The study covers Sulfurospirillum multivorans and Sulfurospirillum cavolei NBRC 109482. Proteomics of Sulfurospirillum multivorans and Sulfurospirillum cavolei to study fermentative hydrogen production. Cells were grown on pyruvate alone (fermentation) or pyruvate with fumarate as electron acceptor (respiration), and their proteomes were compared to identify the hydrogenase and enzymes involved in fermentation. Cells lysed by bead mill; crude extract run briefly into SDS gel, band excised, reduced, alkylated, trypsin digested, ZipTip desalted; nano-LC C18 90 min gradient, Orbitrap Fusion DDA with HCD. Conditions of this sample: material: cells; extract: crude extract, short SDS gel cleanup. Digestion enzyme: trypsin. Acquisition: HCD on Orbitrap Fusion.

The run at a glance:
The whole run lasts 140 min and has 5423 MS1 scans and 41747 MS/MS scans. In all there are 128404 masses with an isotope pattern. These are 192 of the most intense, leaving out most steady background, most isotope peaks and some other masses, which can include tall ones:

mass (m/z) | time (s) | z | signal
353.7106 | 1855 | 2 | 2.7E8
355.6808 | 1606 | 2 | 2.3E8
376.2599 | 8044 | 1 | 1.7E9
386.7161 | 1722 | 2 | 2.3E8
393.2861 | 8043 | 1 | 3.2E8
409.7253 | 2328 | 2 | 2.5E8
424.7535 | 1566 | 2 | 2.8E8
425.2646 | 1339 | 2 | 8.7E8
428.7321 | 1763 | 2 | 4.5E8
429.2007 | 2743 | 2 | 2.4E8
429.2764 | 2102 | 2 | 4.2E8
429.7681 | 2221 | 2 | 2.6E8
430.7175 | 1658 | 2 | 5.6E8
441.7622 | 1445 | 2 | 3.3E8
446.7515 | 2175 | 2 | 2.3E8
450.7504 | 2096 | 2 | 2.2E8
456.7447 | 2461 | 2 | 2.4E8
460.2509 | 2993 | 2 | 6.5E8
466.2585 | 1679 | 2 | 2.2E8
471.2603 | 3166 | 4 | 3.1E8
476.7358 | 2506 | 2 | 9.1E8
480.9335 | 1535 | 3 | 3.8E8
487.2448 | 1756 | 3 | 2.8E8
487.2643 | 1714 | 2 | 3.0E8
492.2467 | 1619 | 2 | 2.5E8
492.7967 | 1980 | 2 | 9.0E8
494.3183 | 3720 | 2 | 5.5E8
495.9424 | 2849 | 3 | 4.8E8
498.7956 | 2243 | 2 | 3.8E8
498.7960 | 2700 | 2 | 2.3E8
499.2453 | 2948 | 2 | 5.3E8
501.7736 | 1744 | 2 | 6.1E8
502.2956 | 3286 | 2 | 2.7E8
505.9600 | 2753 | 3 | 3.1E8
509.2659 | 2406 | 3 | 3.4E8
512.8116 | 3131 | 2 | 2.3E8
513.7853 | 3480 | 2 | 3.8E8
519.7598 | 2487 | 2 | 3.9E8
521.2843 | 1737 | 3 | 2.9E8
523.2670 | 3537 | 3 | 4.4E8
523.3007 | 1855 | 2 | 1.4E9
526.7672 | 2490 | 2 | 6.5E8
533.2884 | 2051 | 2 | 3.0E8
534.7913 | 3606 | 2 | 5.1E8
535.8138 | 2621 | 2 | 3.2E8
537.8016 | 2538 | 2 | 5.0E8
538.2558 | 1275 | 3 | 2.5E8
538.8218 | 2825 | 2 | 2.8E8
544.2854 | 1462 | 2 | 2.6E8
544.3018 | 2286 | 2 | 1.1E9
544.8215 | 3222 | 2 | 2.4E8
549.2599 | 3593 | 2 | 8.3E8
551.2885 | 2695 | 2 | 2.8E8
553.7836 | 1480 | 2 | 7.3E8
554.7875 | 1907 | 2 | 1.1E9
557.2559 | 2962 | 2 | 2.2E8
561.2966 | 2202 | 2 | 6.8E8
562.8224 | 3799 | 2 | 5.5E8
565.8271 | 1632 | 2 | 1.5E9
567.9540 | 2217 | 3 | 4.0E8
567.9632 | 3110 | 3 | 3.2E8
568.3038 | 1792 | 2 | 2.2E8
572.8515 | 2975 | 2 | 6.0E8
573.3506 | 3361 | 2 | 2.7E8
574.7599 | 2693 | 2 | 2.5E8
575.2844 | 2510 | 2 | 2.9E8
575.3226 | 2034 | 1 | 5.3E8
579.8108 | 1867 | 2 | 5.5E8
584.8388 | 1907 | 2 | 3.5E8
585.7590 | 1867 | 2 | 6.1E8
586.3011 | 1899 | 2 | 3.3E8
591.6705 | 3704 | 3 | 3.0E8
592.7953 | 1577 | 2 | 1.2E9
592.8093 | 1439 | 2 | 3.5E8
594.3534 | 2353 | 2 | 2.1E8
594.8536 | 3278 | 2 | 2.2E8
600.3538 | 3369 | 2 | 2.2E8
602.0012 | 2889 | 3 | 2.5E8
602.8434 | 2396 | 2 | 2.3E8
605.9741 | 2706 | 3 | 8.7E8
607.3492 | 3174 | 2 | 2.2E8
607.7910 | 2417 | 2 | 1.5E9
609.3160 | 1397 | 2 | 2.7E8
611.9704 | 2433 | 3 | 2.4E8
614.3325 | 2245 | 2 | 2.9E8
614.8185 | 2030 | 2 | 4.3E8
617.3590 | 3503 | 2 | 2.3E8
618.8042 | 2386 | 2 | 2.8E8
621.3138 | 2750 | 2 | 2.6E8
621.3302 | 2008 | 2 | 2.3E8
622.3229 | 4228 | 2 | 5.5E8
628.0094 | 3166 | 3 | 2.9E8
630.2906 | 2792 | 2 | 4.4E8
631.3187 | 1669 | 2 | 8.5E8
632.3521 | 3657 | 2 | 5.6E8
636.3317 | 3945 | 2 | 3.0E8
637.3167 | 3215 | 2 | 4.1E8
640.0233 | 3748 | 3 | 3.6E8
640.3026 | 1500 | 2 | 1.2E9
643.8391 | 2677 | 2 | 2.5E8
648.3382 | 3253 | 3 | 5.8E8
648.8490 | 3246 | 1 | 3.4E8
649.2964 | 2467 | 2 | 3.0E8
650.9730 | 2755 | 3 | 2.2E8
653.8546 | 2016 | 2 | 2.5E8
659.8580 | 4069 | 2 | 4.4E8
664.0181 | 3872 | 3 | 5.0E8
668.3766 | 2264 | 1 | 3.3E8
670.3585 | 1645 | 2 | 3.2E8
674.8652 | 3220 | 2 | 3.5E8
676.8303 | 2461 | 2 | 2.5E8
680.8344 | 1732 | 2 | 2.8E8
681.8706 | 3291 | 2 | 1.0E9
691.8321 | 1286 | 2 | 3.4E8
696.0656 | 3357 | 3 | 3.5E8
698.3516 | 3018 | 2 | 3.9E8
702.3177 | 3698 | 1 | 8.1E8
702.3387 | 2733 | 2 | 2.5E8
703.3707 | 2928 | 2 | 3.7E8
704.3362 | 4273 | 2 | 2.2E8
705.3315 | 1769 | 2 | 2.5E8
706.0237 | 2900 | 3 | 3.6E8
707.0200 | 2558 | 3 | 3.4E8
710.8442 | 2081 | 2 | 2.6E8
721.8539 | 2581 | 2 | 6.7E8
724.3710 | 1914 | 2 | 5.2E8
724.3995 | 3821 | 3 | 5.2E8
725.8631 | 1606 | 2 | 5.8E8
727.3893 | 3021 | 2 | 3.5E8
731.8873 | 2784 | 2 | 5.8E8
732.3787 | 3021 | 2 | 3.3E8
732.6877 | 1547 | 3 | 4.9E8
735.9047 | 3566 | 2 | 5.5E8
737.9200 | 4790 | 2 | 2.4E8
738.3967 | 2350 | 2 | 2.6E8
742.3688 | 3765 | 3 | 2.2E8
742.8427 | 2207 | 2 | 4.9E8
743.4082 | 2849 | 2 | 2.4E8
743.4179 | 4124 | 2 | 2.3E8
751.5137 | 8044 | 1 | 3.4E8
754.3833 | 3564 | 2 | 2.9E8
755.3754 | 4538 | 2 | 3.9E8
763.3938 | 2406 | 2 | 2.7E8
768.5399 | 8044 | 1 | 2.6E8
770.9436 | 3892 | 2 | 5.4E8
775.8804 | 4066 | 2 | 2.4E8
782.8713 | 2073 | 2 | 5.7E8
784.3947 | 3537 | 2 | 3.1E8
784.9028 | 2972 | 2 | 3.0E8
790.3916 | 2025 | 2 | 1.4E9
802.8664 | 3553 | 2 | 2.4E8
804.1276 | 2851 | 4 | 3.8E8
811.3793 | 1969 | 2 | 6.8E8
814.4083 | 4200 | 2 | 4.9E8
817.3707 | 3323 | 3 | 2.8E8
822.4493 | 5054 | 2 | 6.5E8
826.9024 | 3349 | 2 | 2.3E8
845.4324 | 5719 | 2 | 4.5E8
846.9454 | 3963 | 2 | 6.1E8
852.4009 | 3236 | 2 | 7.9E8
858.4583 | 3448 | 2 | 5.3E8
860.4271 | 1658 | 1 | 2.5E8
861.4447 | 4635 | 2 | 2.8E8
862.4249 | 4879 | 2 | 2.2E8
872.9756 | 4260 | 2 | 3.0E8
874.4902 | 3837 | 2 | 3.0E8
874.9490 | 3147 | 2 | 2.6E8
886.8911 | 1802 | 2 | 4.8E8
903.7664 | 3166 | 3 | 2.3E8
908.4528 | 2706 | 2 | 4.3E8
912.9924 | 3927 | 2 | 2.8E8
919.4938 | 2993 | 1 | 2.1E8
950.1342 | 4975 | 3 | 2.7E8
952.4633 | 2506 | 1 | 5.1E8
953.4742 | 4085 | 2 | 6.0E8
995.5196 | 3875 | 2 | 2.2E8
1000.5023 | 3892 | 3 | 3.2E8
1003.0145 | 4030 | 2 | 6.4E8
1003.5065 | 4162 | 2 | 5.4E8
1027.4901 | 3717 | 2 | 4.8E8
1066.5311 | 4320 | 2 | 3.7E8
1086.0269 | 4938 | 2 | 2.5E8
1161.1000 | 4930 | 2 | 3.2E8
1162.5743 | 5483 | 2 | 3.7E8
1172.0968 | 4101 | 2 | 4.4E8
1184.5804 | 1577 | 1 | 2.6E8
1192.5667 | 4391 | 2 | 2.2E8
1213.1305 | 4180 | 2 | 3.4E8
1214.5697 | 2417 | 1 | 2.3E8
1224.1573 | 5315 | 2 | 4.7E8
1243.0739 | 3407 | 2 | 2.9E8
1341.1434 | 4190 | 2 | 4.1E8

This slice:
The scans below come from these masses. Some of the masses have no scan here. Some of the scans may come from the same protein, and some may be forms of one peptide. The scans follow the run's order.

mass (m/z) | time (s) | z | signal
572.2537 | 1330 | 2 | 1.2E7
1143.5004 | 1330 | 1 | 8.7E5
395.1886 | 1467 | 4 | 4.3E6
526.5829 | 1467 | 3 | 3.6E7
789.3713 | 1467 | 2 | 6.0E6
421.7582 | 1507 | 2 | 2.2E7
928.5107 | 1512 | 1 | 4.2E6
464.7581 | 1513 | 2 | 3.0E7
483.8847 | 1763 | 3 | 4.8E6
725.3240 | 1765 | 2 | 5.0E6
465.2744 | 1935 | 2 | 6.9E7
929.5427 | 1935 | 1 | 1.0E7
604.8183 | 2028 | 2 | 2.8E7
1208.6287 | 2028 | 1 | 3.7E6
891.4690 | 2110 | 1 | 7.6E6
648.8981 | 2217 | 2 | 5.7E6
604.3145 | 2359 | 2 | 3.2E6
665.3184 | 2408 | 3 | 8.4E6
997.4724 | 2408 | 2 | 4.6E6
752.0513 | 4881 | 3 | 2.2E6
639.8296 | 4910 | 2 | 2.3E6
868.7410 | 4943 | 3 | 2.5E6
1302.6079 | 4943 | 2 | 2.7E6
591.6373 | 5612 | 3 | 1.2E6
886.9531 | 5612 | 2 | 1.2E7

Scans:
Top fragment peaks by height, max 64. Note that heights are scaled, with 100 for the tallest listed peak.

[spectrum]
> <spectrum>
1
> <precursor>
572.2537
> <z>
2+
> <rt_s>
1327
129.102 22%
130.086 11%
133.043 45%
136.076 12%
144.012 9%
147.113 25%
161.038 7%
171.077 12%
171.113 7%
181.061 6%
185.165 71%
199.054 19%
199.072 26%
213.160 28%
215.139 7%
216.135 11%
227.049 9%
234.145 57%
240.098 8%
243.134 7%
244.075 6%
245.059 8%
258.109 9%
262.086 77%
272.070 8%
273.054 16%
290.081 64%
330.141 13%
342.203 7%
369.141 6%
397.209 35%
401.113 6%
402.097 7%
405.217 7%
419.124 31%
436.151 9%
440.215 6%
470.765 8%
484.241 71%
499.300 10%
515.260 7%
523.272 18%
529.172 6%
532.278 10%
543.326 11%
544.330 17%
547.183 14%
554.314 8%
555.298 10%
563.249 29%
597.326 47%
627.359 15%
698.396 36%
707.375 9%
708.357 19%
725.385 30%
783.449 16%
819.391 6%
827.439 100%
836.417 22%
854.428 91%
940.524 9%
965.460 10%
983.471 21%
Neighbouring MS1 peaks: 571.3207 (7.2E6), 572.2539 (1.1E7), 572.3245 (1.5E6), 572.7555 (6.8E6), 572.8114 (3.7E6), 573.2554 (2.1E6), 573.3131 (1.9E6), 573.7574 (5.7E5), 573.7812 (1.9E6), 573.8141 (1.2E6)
Interpretation: C(cam)EEQLSYSK (prob. 99%)
Identified fragments: 147.113 = y1; 234.145 = y2; 397.209 = y3; 484.241 = y4; 597.326 = y5; 725.385 = y6; 854.428 = y7; 983.471 = y8; 290.081 = b2; 419.124 = b3; 547.183 = b4; 129.102 = y1-H2O; 130.086 = y1-NH3; 216.135 = y2-H2O; 707.375 = y6-H2O; 708.357 = y6-NH3; 836.417 = y7-H2O; 965.460 = y8-H2O; 272.070 = b2-H2O; 401.113 = b3-H2O; 529.172 = b4-H2O; 133.043 = a1; 262.086 = a2; 563.249 = precursor-H2O++; 240.098 = int. EQ-H2O; 258.109 = int. EQ; 136.076 = immonium Y

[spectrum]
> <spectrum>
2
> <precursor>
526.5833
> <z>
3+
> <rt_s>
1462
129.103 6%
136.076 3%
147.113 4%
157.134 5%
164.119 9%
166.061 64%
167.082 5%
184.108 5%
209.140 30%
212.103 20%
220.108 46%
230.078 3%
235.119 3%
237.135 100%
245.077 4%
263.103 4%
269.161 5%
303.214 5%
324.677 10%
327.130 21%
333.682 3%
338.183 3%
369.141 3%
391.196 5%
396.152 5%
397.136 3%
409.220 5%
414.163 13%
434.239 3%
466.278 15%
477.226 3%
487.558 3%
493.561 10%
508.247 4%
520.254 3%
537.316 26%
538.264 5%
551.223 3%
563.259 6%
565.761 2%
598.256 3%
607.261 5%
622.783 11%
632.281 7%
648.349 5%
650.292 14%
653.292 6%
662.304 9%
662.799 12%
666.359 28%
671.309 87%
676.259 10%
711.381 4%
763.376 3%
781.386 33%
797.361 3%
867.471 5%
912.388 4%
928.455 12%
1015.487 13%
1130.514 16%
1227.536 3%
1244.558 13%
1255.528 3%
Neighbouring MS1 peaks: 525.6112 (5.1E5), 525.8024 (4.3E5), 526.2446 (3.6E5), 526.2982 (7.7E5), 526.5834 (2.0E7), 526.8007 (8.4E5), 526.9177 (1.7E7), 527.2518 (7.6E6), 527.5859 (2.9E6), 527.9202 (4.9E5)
Interpretation: VHPNDSFDEAYRK (prob. 99%)
Identified fragments: 147.113 = y1; 303.214 = y2; 466.278 = y3; 537.316 = y4; 269.161 = y4++; 666.359 = y5; 333.682 = y5++; 781.386 = y6; 391.196 = y6++; 928.455 = y7; 1015.487 = y8; 508.247 = y8++; 1130.514 = y9; 565.761 = y9++; 1244.558 = y10; 622.783 = y10++; 671.309 = y11++; 493.561 = y12+++; 237.135 = b2; 563.259 = b5; 650.292 = b6; 797.361 = b7; 912.388 = b8; 129.103 = y1-H2O; 648.349 = y5-H2O; 324.677 = y5-H2O++; 763.376 = y6-H2O; 1227.536 = y10-NH3; 662.304 = y11-H2O++; 662.799 = y11-NH3++; 632.281 = b6-H2O; 209.140 = a2; 184.108 = int. PN-CO; 212.103 = int. PN; 230.078 = int. ND; 235.119 = int. HP; 245.077 = int. DE; 263.103 = int. FD; 327.130 = int. PND; 414.163 = int. PNDS; 520.254 = int. EAYR; 676.259 = int. PNDSFD; 136.076 = immonium Y

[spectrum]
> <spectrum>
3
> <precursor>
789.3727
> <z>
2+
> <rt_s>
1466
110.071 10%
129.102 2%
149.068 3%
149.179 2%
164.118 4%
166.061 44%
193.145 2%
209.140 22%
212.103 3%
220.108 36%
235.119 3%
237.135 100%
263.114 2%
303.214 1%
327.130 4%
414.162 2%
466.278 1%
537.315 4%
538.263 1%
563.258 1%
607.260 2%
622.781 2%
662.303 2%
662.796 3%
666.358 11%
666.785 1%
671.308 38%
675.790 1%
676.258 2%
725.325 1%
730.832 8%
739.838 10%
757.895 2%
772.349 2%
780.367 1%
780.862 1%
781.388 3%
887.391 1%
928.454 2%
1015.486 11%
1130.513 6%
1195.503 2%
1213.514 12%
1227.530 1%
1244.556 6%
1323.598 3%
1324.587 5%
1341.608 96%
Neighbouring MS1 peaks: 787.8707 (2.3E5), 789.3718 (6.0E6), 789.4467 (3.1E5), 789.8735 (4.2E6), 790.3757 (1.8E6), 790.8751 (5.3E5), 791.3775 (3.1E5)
The same neutral mass as scan 2, in a different charge state and at about the same time. Recurring here: scan 2's y5, y6, y7, y8, y9, y10, y10++ and y11++.
Interpretation: VHPNDSFDEAYRK (prob. 99%)
Identified fragments: 303.214 = y2; 466.278 = y3; 537.315 = y4; 666.358 = y5; 781.388 = y6; 928.454 = y7; 1015.486 = y8; 1130.513 = y9; 1244.556 = y10; 622.781 = y10++; 1341.608 = y11; 671.308 = y11++; 739.838 = y12++; 237.135 = b2; 563.258 = b5; 129.102 = y1-H2O; 1227.530 = y10-NH3; 1323.598 = y11-H2O; 1324.587 = y11-NH3; 662.303 = y11-H2O++; 662.796 = y11-NH3++; 730.832 = y12-H2O++; 209.140 = a2; 780.367 = precursor-H2O++; 780.862 = precursor-NH3++; 212.103 = int. PN; 235.119 = int. HP; 327.130 = int. PND; 414.162 = int. PNDS; 676.258 = int. PNDSFD; 110.071 = immonium H

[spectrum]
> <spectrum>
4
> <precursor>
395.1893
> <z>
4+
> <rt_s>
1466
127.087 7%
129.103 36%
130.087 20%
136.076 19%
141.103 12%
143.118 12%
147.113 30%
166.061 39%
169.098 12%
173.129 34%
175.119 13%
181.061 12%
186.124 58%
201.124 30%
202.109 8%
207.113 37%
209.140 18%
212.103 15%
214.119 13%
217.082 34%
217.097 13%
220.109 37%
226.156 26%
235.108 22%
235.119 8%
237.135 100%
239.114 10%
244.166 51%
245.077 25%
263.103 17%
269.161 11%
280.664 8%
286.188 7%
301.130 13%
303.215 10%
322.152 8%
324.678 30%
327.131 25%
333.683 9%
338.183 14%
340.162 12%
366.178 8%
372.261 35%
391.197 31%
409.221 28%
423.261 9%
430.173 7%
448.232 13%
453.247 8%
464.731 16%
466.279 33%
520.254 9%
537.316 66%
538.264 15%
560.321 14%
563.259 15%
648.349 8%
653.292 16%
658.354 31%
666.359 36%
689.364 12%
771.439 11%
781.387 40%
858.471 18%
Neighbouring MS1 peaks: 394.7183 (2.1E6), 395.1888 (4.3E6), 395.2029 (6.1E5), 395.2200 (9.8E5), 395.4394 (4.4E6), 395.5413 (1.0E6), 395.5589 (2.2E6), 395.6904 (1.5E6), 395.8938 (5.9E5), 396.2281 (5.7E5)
The same neutral mass as scan 2, at another charge and at about the same time. Shared peaks include scan 2's y2, y3, y4, y4++, y5, y5++, y6 and y6++.
Interpretation: VHPNDSFDEAYRK (prob. 99%)
Identified fragments: 147.113 = y1; 303.215 = y2; 466.279 = y3; 537.316 = y4; 269.161 = y4++; 666.359 = y5; 333.683 = y5++; 781.387 = y6; 391.197 = y6++; 464.731 = y7++; 237.135 = b2; 448.232 = b4; 563.259 = b5; 129.103 = y1-H2O; 130.087 = y1-NH3; 286.188 = y2-NH3; 648.349 = y5-H2O; 324.678 = y5-H2O++; 209.140 = a2; 327.131 = int. PND; 520.254 = int. EAYR; 136.076 = immonium Y

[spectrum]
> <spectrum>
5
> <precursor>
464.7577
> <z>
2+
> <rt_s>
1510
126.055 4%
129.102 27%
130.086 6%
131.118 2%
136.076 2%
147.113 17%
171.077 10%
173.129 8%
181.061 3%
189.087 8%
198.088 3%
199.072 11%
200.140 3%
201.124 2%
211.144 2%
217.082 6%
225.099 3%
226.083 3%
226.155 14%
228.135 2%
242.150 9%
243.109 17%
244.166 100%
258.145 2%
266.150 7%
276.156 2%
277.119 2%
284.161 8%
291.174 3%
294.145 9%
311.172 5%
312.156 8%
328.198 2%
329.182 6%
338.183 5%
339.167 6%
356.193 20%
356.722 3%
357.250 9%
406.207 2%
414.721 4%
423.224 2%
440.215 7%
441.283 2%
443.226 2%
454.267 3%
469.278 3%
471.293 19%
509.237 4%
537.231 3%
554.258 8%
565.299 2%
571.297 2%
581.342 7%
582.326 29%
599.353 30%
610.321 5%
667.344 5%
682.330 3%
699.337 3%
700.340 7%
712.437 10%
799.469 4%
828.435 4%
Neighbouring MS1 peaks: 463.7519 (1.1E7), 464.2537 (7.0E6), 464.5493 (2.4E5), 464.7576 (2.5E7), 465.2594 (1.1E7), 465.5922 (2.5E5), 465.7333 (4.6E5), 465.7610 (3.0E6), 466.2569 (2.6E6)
Interpretation: ESIQNIPK (prob. 99%)
Identified fragments: 147.113 = y1; 244.166 = y2; 357.250 = y3; 471.293 = y4; 599.353 = y5; 712.437 = y6; 356.722 = y6++; 799.469 = y7; 217.082 = b2; 129.102 = y1-H2O; 130.086 = y1-NH3; 226.155 = y2-H2O; 454.267 = y4-NH3; 582.326 = y5-NH3; 199.072 = b2-H2O; 312.156 = b3-H2O; 440.215 = b4-H2O; 554.258 = b5-H2O; 667.344 = b6-H2O; 189.087 = a2; 173.129 = int. SI-CO; 200.140 = int. NI-CO; 201.124 = int. SI; 211.144 = int. IP; 228.135 = int. NI; 242.150 = int. IQ; 243.109 = int. QN; 311.172 = int. SIQ-H2O; 329.182 = int. SIQ; 356.193 = int. IQN; 443.226 = int. SIQN; 469.278 = int. IQNI

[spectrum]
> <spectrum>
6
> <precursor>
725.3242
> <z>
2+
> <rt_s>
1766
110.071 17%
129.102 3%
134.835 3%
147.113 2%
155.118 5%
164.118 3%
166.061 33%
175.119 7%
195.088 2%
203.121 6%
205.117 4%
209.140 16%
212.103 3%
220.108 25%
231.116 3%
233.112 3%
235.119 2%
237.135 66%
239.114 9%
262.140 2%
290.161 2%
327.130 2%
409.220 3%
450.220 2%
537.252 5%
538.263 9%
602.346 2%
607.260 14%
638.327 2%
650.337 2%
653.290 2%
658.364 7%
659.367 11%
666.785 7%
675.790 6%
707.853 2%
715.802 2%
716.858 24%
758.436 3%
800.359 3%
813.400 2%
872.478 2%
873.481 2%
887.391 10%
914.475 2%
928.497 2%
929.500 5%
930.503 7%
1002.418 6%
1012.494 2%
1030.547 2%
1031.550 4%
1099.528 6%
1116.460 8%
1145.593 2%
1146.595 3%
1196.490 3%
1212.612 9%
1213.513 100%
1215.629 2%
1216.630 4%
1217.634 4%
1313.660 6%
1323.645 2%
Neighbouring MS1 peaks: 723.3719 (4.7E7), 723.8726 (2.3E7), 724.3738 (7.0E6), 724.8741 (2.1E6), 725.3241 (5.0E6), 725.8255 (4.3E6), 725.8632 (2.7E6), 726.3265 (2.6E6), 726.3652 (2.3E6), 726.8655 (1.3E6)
Against scan 2, the neutral mass is about 128.09 Da lighter. The peaks in common include scan 2's b2. Moved by the same mass: scan 2's y2 to 175.119 (y1 here), y4 to 409.220 (y3 here), y5 to 538.263 (y4 here), y6 to 653.290 (y5 here), y7 to 800.359 (y6 here).
Interpretation: VHPNDSFDEAYR (prob. 99%)
Identified fragments: 175.119 = y1; 409.220 = y3; 538.263 = y4; 653.290 = y5; 800.359 = y6; 887.391 = y7; 1002.418 = y8; 1116.460 = y9; 1213.513 = y10; 607.260 = y10++; 675.790 = y11++; 237.135 = b2; 1196.490 = y10-NH3; 666.785 = y11-H2O++; 209.140 = a2; 212.103 = int. PN; 235.119 = int. HP; 327.130 = int. PND; 110.071 = immonium H
Probable co-eluting peptide: HTLSAQYISSTDK (2+), giving 147.113 = y1; 239.114 = b2; 262.140 = y2; 450.220 = y4; 537.252 = y5; 638.327 = b6; 650.337 = y6; 813.400 = y7; 914.475 = b8; 1012.494 = y9; 1099.528 = y10; 1212.612 = y11; 1313.660 = y12

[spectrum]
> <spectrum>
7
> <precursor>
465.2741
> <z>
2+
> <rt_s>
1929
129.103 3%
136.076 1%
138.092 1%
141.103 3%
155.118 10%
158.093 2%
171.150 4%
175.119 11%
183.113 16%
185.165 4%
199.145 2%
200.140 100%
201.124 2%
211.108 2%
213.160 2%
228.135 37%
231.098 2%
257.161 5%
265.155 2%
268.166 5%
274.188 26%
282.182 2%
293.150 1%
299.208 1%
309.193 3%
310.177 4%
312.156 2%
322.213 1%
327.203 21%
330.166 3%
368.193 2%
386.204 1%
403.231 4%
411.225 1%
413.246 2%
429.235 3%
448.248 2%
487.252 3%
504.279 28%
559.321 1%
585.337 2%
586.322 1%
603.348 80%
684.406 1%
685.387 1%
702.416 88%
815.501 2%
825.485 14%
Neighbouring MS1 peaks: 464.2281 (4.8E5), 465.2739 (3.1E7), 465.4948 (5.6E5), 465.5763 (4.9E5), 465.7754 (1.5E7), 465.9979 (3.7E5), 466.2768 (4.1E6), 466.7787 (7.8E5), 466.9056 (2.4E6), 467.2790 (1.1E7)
Interpretation: NLVVTEVR (prob. 99%)
Identified fragments: 175.119 = y1; 274.188 = y2; 403.231 = y3; 504.279 = y4; 603.348 = y5; 702.416 = y6; 815.501 = y7; 228.135 = b2; 327.203 = b3; 158.093 = y1-NH3; 257.161 = y2-NH3; 386.204 = y3-NH3; 487.252 = y4-NH3; 585.337 = y5-H2O; 586.322 = y5-NH3; 684.406 = y6-H2O; 685.387 = y6-NH3; 211.108 = b2-NH3; 309.193 = b3-H2O; 310.177 = b3-NH3; 200.140 = a2; 299.208 = a3; 171.150 = int. VV-CO; 183.113 = int. VT-H2O; 185.165 = int. LV-CO; 199.145 = int. VV; 201.124 = int. VT; 213.160 = int. LV; 231.098 = int. TE; 312.156 = int. VTE-H2O; 330.166 = int. VTE; 429.235 = int. VVTE

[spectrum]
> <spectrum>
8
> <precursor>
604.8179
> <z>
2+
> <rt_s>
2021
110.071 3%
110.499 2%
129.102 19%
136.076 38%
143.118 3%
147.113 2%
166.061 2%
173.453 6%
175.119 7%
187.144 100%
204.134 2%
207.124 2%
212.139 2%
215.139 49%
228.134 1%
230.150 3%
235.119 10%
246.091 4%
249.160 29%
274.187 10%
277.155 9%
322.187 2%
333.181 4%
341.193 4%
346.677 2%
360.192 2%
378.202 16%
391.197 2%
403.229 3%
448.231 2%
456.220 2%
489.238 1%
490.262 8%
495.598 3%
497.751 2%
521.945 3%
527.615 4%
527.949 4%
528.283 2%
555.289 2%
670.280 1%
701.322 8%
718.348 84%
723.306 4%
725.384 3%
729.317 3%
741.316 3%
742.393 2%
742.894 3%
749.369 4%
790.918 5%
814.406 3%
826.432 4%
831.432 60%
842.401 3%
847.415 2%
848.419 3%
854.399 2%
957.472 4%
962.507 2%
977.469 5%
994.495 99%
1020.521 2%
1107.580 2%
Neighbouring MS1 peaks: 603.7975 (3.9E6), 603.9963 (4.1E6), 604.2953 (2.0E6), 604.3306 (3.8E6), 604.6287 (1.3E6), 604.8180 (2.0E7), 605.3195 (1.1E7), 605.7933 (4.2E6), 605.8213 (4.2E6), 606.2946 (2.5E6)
Interpretation: TLYINNSEVR (prob. 99%)
Identified fragments: 175.119 = y1; 274.187 = y2; 403.229 = y3; 490.262 = y4; 718.348 = y6; 831.432 = y7; 994.495 = y8; 497.751 = y8++; 1107.580 = y9; 215.139 = b2; 378.202 = b3; 701.322 = y6-NH3; 814.406 = y7-NH3; 977.469 = y8-NH3; 489.238 = y8-NH3++; 360.192 = b3-H2O; 187.144 = a2; 228.134 = int. IN; 249.160 = int. LY-CO; 277.155 = int. LY; 391.197 = int. YIN; 136.076 = immonium Y
Probable co-eluting peptide: TKPHVNIGTIGHVDHGK (3+), giving 147.113 = y1; 204.134 = y2; 230.150 = b2; 341.193 = y3; 456.220 = y4; 555.289 = y5; 749.369 = y7; 1020.521 = y10

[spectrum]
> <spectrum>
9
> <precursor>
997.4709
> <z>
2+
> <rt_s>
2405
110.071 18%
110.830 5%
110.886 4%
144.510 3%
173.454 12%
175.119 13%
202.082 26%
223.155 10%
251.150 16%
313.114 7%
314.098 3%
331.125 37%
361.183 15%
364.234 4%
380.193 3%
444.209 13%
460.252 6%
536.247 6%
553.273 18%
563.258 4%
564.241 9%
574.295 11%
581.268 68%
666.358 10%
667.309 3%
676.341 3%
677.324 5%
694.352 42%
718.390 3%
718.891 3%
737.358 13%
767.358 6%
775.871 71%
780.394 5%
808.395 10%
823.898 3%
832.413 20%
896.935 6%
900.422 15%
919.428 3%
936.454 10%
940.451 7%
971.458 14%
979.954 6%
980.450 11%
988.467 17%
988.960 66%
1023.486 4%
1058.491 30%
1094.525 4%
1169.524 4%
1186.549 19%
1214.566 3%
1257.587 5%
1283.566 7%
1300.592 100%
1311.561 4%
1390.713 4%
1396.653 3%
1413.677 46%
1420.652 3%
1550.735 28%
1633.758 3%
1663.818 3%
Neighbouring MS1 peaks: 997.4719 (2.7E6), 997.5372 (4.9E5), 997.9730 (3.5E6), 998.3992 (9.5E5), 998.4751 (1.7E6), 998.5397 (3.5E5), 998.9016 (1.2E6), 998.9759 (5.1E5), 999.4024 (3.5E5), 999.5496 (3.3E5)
Interpretation: NSEIHINQSAYYNVGER (prob. 99%)
Identified fragments: 175.119 = y1; 361.183 = y3; 460.252 = y4; 574.295 = y5; 737.358 = y6; 900.422 = y7; 971.458 = y8; 1058.491 = y9; 1186.549 = y10; 1300.592 = y11; 1413.677 = y12; 1550.735 = y13; 775.871 = y13++; 1663.818 = y14; 832.413 = y14++; 896.935 = y15++; 940.451 = y16++; 202.082 = b2; 331.125 = b3; 444.209 = b4; 581.268 = b5; 694.352 = b6; 808.395 = b7; 936.454 = b8; 1023.486 = b9; 1094.525 = b10; 1257.587 = b11; 1420.652 = b12; 1633.758 = b14; 1169.524 = y10-NH3; 1283.566 = y11-NH3; 1396.653 = y12-NH3; 767.358 = y13-NH3++; 823.898 = y14-NH3++; 313.114 = b3-H2O; 314.098 = b3-NH3; 563.258 = b5-H2O; 564.241 = b5-NH3; 676.341 = b6-H2O; 677.324 = b6-NH3; 919.428 = b8-NH3; 553.273 = a5; 666.358 = a6; 988.467 = precursor-H2O++; 988.960 = precursor-NH3++; 223.155 = int. IH-CO; 251.150 = int. IH; 364.234 = int. IHI; 380.193 = int. EIH; 110.071 = immonium H

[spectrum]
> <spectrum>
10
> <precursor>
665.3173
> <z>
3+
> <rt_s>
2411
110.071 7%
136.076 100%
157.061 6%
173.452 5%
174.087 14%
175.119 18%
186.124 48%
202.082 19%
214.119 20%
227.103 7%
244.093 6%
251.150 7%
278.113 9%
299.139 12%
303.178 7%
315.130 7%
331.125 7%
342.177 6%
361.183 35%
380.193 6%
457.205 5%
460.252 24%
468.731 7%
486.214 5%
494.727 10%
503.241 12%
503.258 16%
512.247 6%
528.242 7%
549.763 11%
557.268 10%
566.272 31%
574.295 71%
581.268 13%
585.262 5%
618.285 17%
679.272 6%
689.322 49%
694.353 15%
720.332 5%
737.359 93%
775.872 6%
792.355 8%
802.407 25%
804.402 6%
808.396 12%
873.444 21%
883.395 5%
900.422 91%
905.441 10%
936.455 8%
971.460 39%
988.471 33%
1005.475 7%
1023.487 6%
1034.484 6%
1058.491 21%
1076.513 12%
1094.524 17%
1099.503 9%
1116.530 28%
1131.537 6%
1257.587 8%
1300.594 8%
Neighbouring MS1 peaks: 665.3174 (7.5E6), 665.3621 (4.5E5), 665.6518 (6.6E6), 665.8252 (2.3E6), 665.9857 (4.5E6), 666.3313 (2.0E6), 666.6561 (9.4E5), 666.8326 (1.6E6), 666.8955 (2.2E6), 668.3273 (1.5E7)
Same neutral mass as scan 9, in a different charge state and at about the same time. The peaks in common include scan 9's y4, y5, y6, y7, y8, y9, y11 and y13++.
Interpretation: NSEIHINQSAYYNVGER (prob. 99%)
Identified fragments: 175.119 = y1; 361.183 = y3; 460.252 = y4; 574.295 = y5; 737.359 = y6; 900.422 = y7; 971.460 = y8; 1058.491 = y9; 1300.594 = y11; 775.872 = y13++; 202.082 = b2; 331.125 = b3; 581.268 = b5; 694.353 = b6; 808.396 = b7; 936.455 = b8; 468.731 = b8++; 1023.487 = b9; 512.247 = b9++; 1094.524 = b10; 1257.587 = b11; 557.268 = y5-NH3; 720.332 = y6-NH3; 883.395 = y7-NH3; 585.262 = y10-NH3++; 1005.475 = b9-H2O; 503.241 = b9-H2O++; 1076.513 = b10-H2O; 174.087 = a2; 186.124 = int. NV-CO; 214.119 = int. NV; 251.150 = int. IH; 278.113 = int. YN; 380.193 = int. EIH; 110.071 = immonium H; 136.076 = immonium Y

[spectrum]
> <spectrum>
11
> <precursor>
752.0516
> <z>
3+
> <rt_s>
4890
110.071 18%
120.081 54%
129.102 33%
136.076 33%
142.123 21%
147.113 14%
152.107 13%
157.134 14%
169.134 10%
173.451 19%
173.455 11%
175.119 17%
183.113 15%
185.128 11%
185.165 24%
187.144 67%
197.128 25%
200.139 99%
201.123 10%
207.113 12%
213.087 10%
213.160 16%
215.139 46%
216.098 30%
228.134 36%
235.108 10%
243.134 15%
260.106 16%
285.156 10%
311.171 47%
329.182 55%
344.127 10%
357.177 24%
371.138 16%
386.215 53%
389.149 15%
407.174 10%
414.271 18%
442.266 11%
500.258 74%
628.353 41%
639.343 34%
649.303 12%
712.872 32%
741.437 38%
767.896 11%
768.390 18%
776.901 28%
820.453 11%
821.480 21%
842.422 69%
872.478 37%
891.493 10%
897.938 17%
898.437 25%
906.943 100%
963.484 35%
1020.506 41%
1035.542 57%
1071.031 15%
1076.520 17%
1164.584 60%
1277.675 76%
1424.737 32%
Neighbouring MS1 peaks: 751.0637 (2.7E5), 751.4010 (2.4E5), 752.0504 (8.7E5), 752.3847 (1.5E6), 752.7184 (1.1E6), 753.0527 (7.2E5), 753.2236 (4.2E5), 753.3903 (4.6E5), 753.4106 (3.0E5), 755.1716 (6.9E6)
Interpretation: LTNIEMQFLEYMLKNPNR (prob. 99%)
Identified fragments: 175.119 = y1; 386.215 = y3; 500.258 = y4; 628.353 = y5; 741.437 = y6; 872.478 = y7; 1035.542 = y8; 1164.584 = y9; 1277.675 = y10; 639.343 = y10++; 1424.737 = y11; 712.872 = y11++; 776.901 = y12++; 842.422 = y13++; 906.943 = y14++; 963.484 = y15++; 1020.506 = y16++; 1071.031 = y17++; 215.139 = b2; 329.182 = b3; 442.266 = b4; 767.896 = y12-H2O++; 768.390 = y12-NH3++; 897.938 = y14-H2O++; 898.437 = y14-NH3++; 197.128 = b2-H2O; 311.171 = b3-H2O; 187.144 = a2; 414.271 = a4; 200.139 = int. NI-CO; 216.098 = int. TN; 228.134 = int. NI; 243.134 = int. IE; 260.106 = int. MQ; 357.177 = int. NIE; 371.138 = int. EMQ-H2O; 389.149 = int. EMQ; 407.174 = int. MQF; 120.081 = immonium F; 136.076 = immonium Y

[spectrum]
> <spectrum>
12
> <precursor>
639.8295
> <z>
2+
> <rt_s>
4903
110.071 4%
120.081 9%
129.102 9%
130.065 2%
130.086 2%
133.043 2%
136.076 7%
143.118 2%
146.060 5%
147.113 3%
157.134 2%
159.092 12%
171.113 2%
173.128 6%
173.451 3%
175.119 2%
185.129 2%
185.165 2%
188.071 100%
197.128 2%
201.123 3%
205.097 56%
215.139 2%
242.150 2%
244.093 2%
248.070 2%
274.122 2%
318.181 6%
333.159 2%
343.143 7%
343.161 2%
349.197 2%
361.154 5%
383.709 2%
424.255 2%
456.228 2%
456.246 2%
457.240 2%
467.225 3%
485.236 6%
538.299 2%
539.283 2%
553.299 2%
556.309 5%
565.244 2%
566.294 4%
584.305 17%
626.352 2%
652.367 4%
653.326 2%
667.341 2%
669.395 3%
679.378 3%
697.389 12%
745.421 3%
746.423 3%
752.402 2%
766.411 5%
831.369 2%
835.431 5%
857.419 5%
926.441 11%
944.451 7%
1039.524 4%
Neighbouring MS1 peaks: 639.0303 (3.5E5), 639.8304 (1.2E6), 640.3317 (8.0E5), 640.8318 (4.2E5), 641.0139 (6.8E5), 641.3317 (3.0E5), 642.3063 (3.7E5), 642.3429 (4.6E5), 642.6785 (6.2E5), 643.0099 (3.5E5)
Interpretation: GEVGLIFAEMGR (prob. 30%)
Identified fragments: 175.119 = y1; 343.161 = b4; 456.246 = b5; 120.081 = immonium F

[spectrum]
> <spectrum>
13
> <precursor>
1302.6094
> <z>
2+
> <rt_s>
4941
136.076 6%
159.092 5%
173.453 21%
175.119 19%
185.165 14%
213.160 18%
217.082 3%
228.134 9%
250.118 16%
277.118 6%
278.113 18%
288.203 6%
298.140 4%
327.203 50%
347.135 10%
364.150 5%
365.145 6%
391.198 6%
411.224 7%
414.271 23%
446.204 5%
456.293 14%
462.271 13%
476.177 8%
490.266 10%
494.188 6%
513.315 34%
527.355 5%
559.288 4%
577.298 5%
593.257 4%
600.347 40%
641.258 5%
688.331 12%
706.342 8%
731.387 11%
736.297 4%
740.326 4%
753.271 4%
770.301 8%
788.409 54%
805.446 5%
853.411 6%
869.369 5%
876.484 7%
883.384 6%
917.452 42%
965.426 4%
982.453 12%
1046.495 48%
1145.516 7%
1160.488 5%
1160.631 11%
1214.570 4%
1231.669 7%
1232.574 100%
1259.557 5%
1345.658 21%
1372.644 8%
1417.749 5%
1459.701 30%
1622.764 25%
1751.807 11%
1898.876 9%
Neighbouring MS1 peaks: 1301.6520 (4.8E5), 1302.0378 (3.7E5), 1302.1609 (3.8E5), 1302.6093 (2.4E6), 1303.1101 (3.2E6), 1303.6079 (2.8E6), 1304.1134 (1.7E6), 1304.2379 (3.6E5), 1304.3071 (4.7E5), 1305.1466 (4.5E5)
Interpretation: VINYSEFEYNIWEEGMSGPAIR (prob. 99%)
Identified fragments: 175.119 = y1; 288.203 = y2; 456.293 = y4; 513.315 = y5; 600.347 = y6; 731.387 = y7; 788.409 = y8; 917.452 = y9; 1046.495 = y10; 1232.574 = y11; 1345.658 = y12; 1459.701 = y13; 1622.764 = y14; 1751.807 = y15; 1898.876 = y16; 213.160 = b2; 327.203 = b3; 490.266 = b4; 577.298 = b5; 706.342 = b6; 853.411 = b7; 982.453 = b8; 1145.516 = b9; 1259.557 = b10; 1372.644 = b11; 1214.570 = y11-H2O; 559.288 = b5-H2O; 688.331 = b6-H2O; 965.426 = b8-NH3; 185.165 = a2; 462.271 = a4; 217.082 = int. SE; 228.134 = int. IN; 250.118 = int. NY-CO; 277.118 = int. EF; 278.113 = int. NY; 347.135 = int. NYS-H2O; 364.150 = int. SEF; 365.145 = int. NYS; 391.198 = int. INY; 494.188 = int. NYSE; 136.076 = immonium Y; 159.092 = immonium W

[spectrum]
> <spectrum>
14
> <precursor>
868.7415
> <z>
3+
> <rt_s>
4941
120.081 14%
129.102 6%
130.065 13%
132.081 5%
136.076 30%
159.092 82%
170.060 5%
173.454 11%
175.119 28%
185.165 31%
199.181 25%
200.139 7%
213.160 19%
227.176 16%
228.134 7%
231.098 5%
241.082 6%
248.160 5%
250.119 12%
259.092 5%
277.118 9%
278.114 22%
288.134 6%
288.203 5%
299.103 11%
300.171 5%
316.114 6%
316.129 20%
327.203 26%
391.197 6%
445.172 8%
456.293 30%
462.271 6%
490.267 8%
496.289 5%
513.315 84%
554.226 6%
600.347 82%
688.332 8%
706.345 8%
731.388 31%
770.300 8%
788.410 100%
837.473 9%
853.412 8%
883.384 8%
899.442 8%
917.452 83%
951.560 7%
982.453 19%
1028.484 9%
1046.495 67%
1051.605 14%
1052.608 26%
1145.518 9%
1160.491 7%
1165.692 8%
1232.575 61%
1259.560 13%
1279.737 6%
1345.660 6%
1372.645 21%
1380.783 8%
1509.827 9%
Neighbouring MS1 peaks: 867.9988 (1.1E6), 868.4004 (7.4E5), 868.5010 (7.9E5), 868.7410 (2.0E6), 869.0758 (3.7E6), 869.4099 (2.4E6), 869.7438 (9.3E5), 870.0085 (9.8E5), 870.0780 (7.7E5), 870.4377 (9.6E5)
Same neutral mass as scan 13, at another charge and at about the same time. Recurring here: scan 13's y5, y6, y7, y8, y9, y10, y11 and y12.
Interpretation: VINYSEFEYNIWEEGMSGPAIR (prob. 99%)
Identified fragments: 175.119 = y1; 288.203 = y2; 456.293 = y4; 513.315 = y5; 600.347 = y6; 731.388 = y7; 788.410 = y8; 917.452 = y9; 1046.495 = y10; 1232.575 = y11; 1345.660 = y12; 213.160 = b2; 327.203 = b3; 490.267 = b4; 706.345 = b6; 853.412 = b7; 982.453 = b8; 1145.518 = b9; 1259.560 = b10; 1372.645 = b11; 496.289 = y5-NH3; 899.442 = y9-H2O; 1028.484 = y10-H2O; 688.332 = b6-H2O; 185.165 = a2; 462.271 = a4; 200.139 = int. IN-CO; 228.134 = int. IN; 231.098 = int. EE-CO; 241.082 = int. EE-H2O; 250.119 = int. NY-CO; 259.092 = int. EE; 277.118 = int. EF; 278.114 = int. NY; 288.134 = int. WE-CO; 300.171 = int. IW; 316.114 = int. EEG; 316.129 = int. WE; 391.197 = int. INY; 445.172 = int. WEE; 554.226 = int. FEYN; 120.081 = immonium F; 136.076 = immonium Y; 159.092 = immonium W

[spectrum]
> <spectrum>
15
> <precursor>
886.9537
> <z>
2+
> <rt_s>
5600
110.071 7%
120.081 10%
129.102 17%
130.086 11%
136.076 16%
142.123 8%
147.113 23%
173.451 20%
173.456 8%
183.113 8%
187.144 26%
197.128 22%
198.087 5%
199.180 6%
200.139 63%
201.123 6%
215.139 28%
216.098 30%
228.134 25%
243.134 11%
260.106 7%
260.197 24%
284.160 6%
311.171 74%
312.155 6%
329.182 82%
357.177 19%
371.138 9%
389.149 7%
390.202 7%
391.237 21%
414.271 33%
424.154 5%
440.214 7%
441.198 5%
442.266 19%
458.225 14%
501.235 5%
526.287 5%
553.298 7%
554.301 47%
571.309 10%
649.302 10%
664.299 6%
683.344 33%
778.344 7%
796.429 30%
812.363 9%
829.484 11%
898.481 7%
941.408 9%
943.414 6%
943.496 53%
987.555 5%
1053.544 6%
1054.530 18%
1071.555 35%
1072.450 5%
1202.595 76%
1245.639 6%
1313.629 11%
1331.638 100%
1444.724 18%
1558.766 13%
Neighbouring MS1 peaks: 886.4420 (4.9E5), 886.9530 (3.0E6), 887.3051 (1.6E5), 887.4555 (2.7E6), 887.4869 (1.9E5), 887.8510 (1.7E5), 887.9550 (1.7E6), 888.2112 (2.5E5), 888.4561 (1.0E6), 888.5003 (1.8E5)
Relative to scan 11, the neutral mass is about 481.24 Da lighter. Shared peaks include that scan's b2, b3 and b4. Shifted by that mass: scan 11's y5 to 147.113 (y1 here), y6 to 260.197 (y2 here), y7 to 391.237 (y3 here), y8 to 554.301 (y4 here), y9 to 683.344 (y5 here).
Interpretation: LTNIEMQFLEYMLK (prob. 99%)
Identified fragments: 147.113 = y1; 260.197 = y2; 391.237 = y3; 554.301 = y4; 683.344 = y5; 796.429 = y6; 943.496 = y7; 1071.555 = y8; 1202.595 = y9; 1331.638 = y10; 1444.724 = y11; 1558.766 = y12; 215.139 = b2; 329.182 = b3; 442.266 = b4; 571.309 = b5; 129.102 = y1-H2O; 130.086 = y1-NH3; 1053.544 = y8-H2O; 1054.530 = y8-NH3; 1313.629 = y10-H2O; 197.128 = b2-H2O; 311.171 = b3-H2O; 312.155 = b3-NH3; 553.298 = b5-H2O; 187.144 = a2; 414.271 = a4; 198.087 = int. TN-H2O; 200.139 = int. NI-CO; 216.098 = int. TN; 228.134 = int. NI; 243.134 = int. IE; 260.106 = int. MQ; 357.177 = int. NIE; 371.138 = int. EMQ-H2O; 389.149 = int. EMQ; 390.202 = int. FLE; 424.154 = int. EYM; 458.225 = int. TNIE; 120.081 = immonium F; 136.076 = immonium Y

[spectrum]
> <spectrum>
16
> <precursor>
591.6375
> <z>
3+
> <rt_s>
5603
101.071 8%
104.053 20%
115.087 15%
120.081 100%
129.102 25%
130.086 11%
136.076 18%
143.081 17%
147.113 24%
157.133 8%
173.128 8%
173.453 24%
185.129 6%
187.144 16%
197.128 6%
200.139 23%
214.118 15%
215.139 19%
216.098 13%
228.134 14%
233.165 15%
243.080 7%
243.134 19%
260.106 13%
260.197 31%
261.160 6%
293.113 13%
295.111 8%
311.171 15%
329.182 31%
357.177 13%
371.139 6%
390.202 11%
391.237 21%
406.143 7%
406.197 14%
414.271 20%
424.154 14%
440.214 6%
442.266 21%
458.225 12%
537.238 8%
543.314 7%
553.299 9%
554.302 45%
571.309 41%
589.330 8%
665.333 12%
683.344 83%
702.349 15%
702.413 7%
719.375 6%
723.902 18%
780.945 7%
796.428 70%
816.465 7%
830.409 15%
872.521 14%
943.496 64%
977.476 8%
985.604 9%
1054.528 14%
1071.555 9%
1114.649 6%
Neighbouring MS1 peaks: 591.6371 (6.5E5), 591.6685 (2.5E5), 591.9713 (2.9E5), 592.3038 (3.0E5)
The same neutral mass as scan 15, at another charge and at about the same time. Shared peaks include that scan's y1, y2, y3, y4, y5, y6, y7 and y8.
Interpretation: LTNIEMQFLEYMLK (prob. 99%)
Identified fragments: 147.113 = y1; 260.197 = y2; 391.237 = y3; 554.302 = y4; 683.344 = y5; 796.428 = y6; 943.496 = y7; 1071.555 = y8; 215.139 = b2; 329.182 = b3; 442.266 = b4; 571.309 = b5; 702.349 = b6; 830.409 = b7; 977.476 = b8; 129.102 = y1-H2O; 130.086 = y1-NH3; 665.333 = y5-H2O; 390.202 = y6-NH3++; 1054.528 = y8-NH3; 197.128 = b2-H2O; 311.171 = b3-H2O; 553.299 = b5-H2O; 187.144 = a2; 414.271 = a4; 543.314 = a5; 200.139 = int. NI-CO; 216.098 = int. TN; 228.134 = int. NI; 233.165 = int. FL-CO; 243.134 = int. IE; 260.106 = int. MQ; 261.160 = int. FL; 293.113 = int. EY; 295.111 = int. YM; 357.177 = int. NIE; 406.143 = int. EYM-H2O; 406.197 = int. LEY; 424.154 = int. EYM; 458.225 = int. TNIE; 537.238 = int. LEYM; 101.071 = immonium Q; 104.053 = immonium M; 120.081 = immonium F; 136.076 = immonium Y

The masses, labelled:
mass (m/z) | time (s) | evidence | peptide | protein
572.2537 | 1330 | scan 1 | C(cam)EEQLSYSK | Two-component response regulator (A0AA86AM61)
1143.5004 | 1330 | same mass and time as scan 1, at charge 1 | C(cam)EEQLSYSK | Two-component response regulator (A0AA86AM61)
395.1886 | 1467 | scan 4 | VHPNDSFDEAYRK | rpsU
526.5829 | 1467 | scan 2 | VHPNDSFDEAYRK | rpsU
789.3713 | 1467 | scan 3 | VHPNDSFDEAYRK | rpsU
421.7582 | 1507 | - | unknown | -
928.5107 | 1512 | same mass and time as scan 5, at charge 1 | ESIQNIPK | Two-component response regulator (A0AA86AM61)
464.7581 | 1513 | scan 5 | ESIQNIPK | Two-component response regulator (A0AA86AM61)
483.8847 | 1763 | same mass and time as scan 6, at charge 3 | VHPNDSFDEAYR | rpsU
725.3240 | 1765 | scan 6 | VHPNDSFDEAYR | rpsU
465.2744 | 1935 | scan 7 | NLVVTEVR | rpsU
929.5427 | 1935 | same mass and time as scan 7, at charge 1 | NLVVTEVR | rpsU
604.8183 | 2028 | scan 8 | TLYINNSEVR | Two-component response regulator (A0AA86AM61)
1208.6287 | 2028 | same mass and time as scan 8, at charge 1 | TLYINNSEVR | Two-component response regulator (A0AA86AM61)
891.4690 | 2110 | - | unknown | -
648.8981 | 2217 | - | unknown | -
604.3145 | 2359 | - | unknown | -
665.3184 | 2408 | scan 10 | NSEIHINQSAYYNVGER | Two-component response regulator (A0AA86AM61)
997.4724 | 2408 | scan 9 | NSEIHINQSAYYNVGER | Two-component response regulator (A0AA86AM61)
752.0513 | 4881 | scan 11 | LTNIEMQFLEYMLKNPNR | Two-component response regulator (A0AA86AM61)
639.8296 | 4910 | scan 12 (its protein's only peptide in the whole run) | GEVGLIFAEMGR (only a guess) | Na+/H+ antiporter (A0AA86E3Y4), if the peptide is right (rests on one peptide)
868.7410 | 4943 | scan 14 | VINYSEFEYNIWEEGMSGPAIR | Two-component response regulator (A0AA86AM61)
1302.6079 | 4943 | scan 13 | VINYSEFEYNIWEEGMSGPAIR | Two-component response regulator (A0AA86AM61)
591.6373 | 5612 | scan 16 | LTNIEMQFLEYMLK | Two-component response regulator (A0AA86AM61)
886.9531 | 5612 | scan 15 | LTNIEMQFLEYMLK | Two-component response regulator (A0AA86AM61)

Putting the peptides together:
- Scans 1, 5, 8, 9, 10, 11, 13, 14, 15 and 16: 7 peptides of Two-component response regulator (SMUL_1539, A0AA86AM61). These scans cover residues 119-194 and 207-214 of its 223 residues.
- Scans 2, 3, 4, 6 and 7: 3 peptides of Small ribosomal subunit protein bS21 (rpsU, A0AA86DWZ9). These scans cover residues 6-18 and 26-33 of its 70 residues.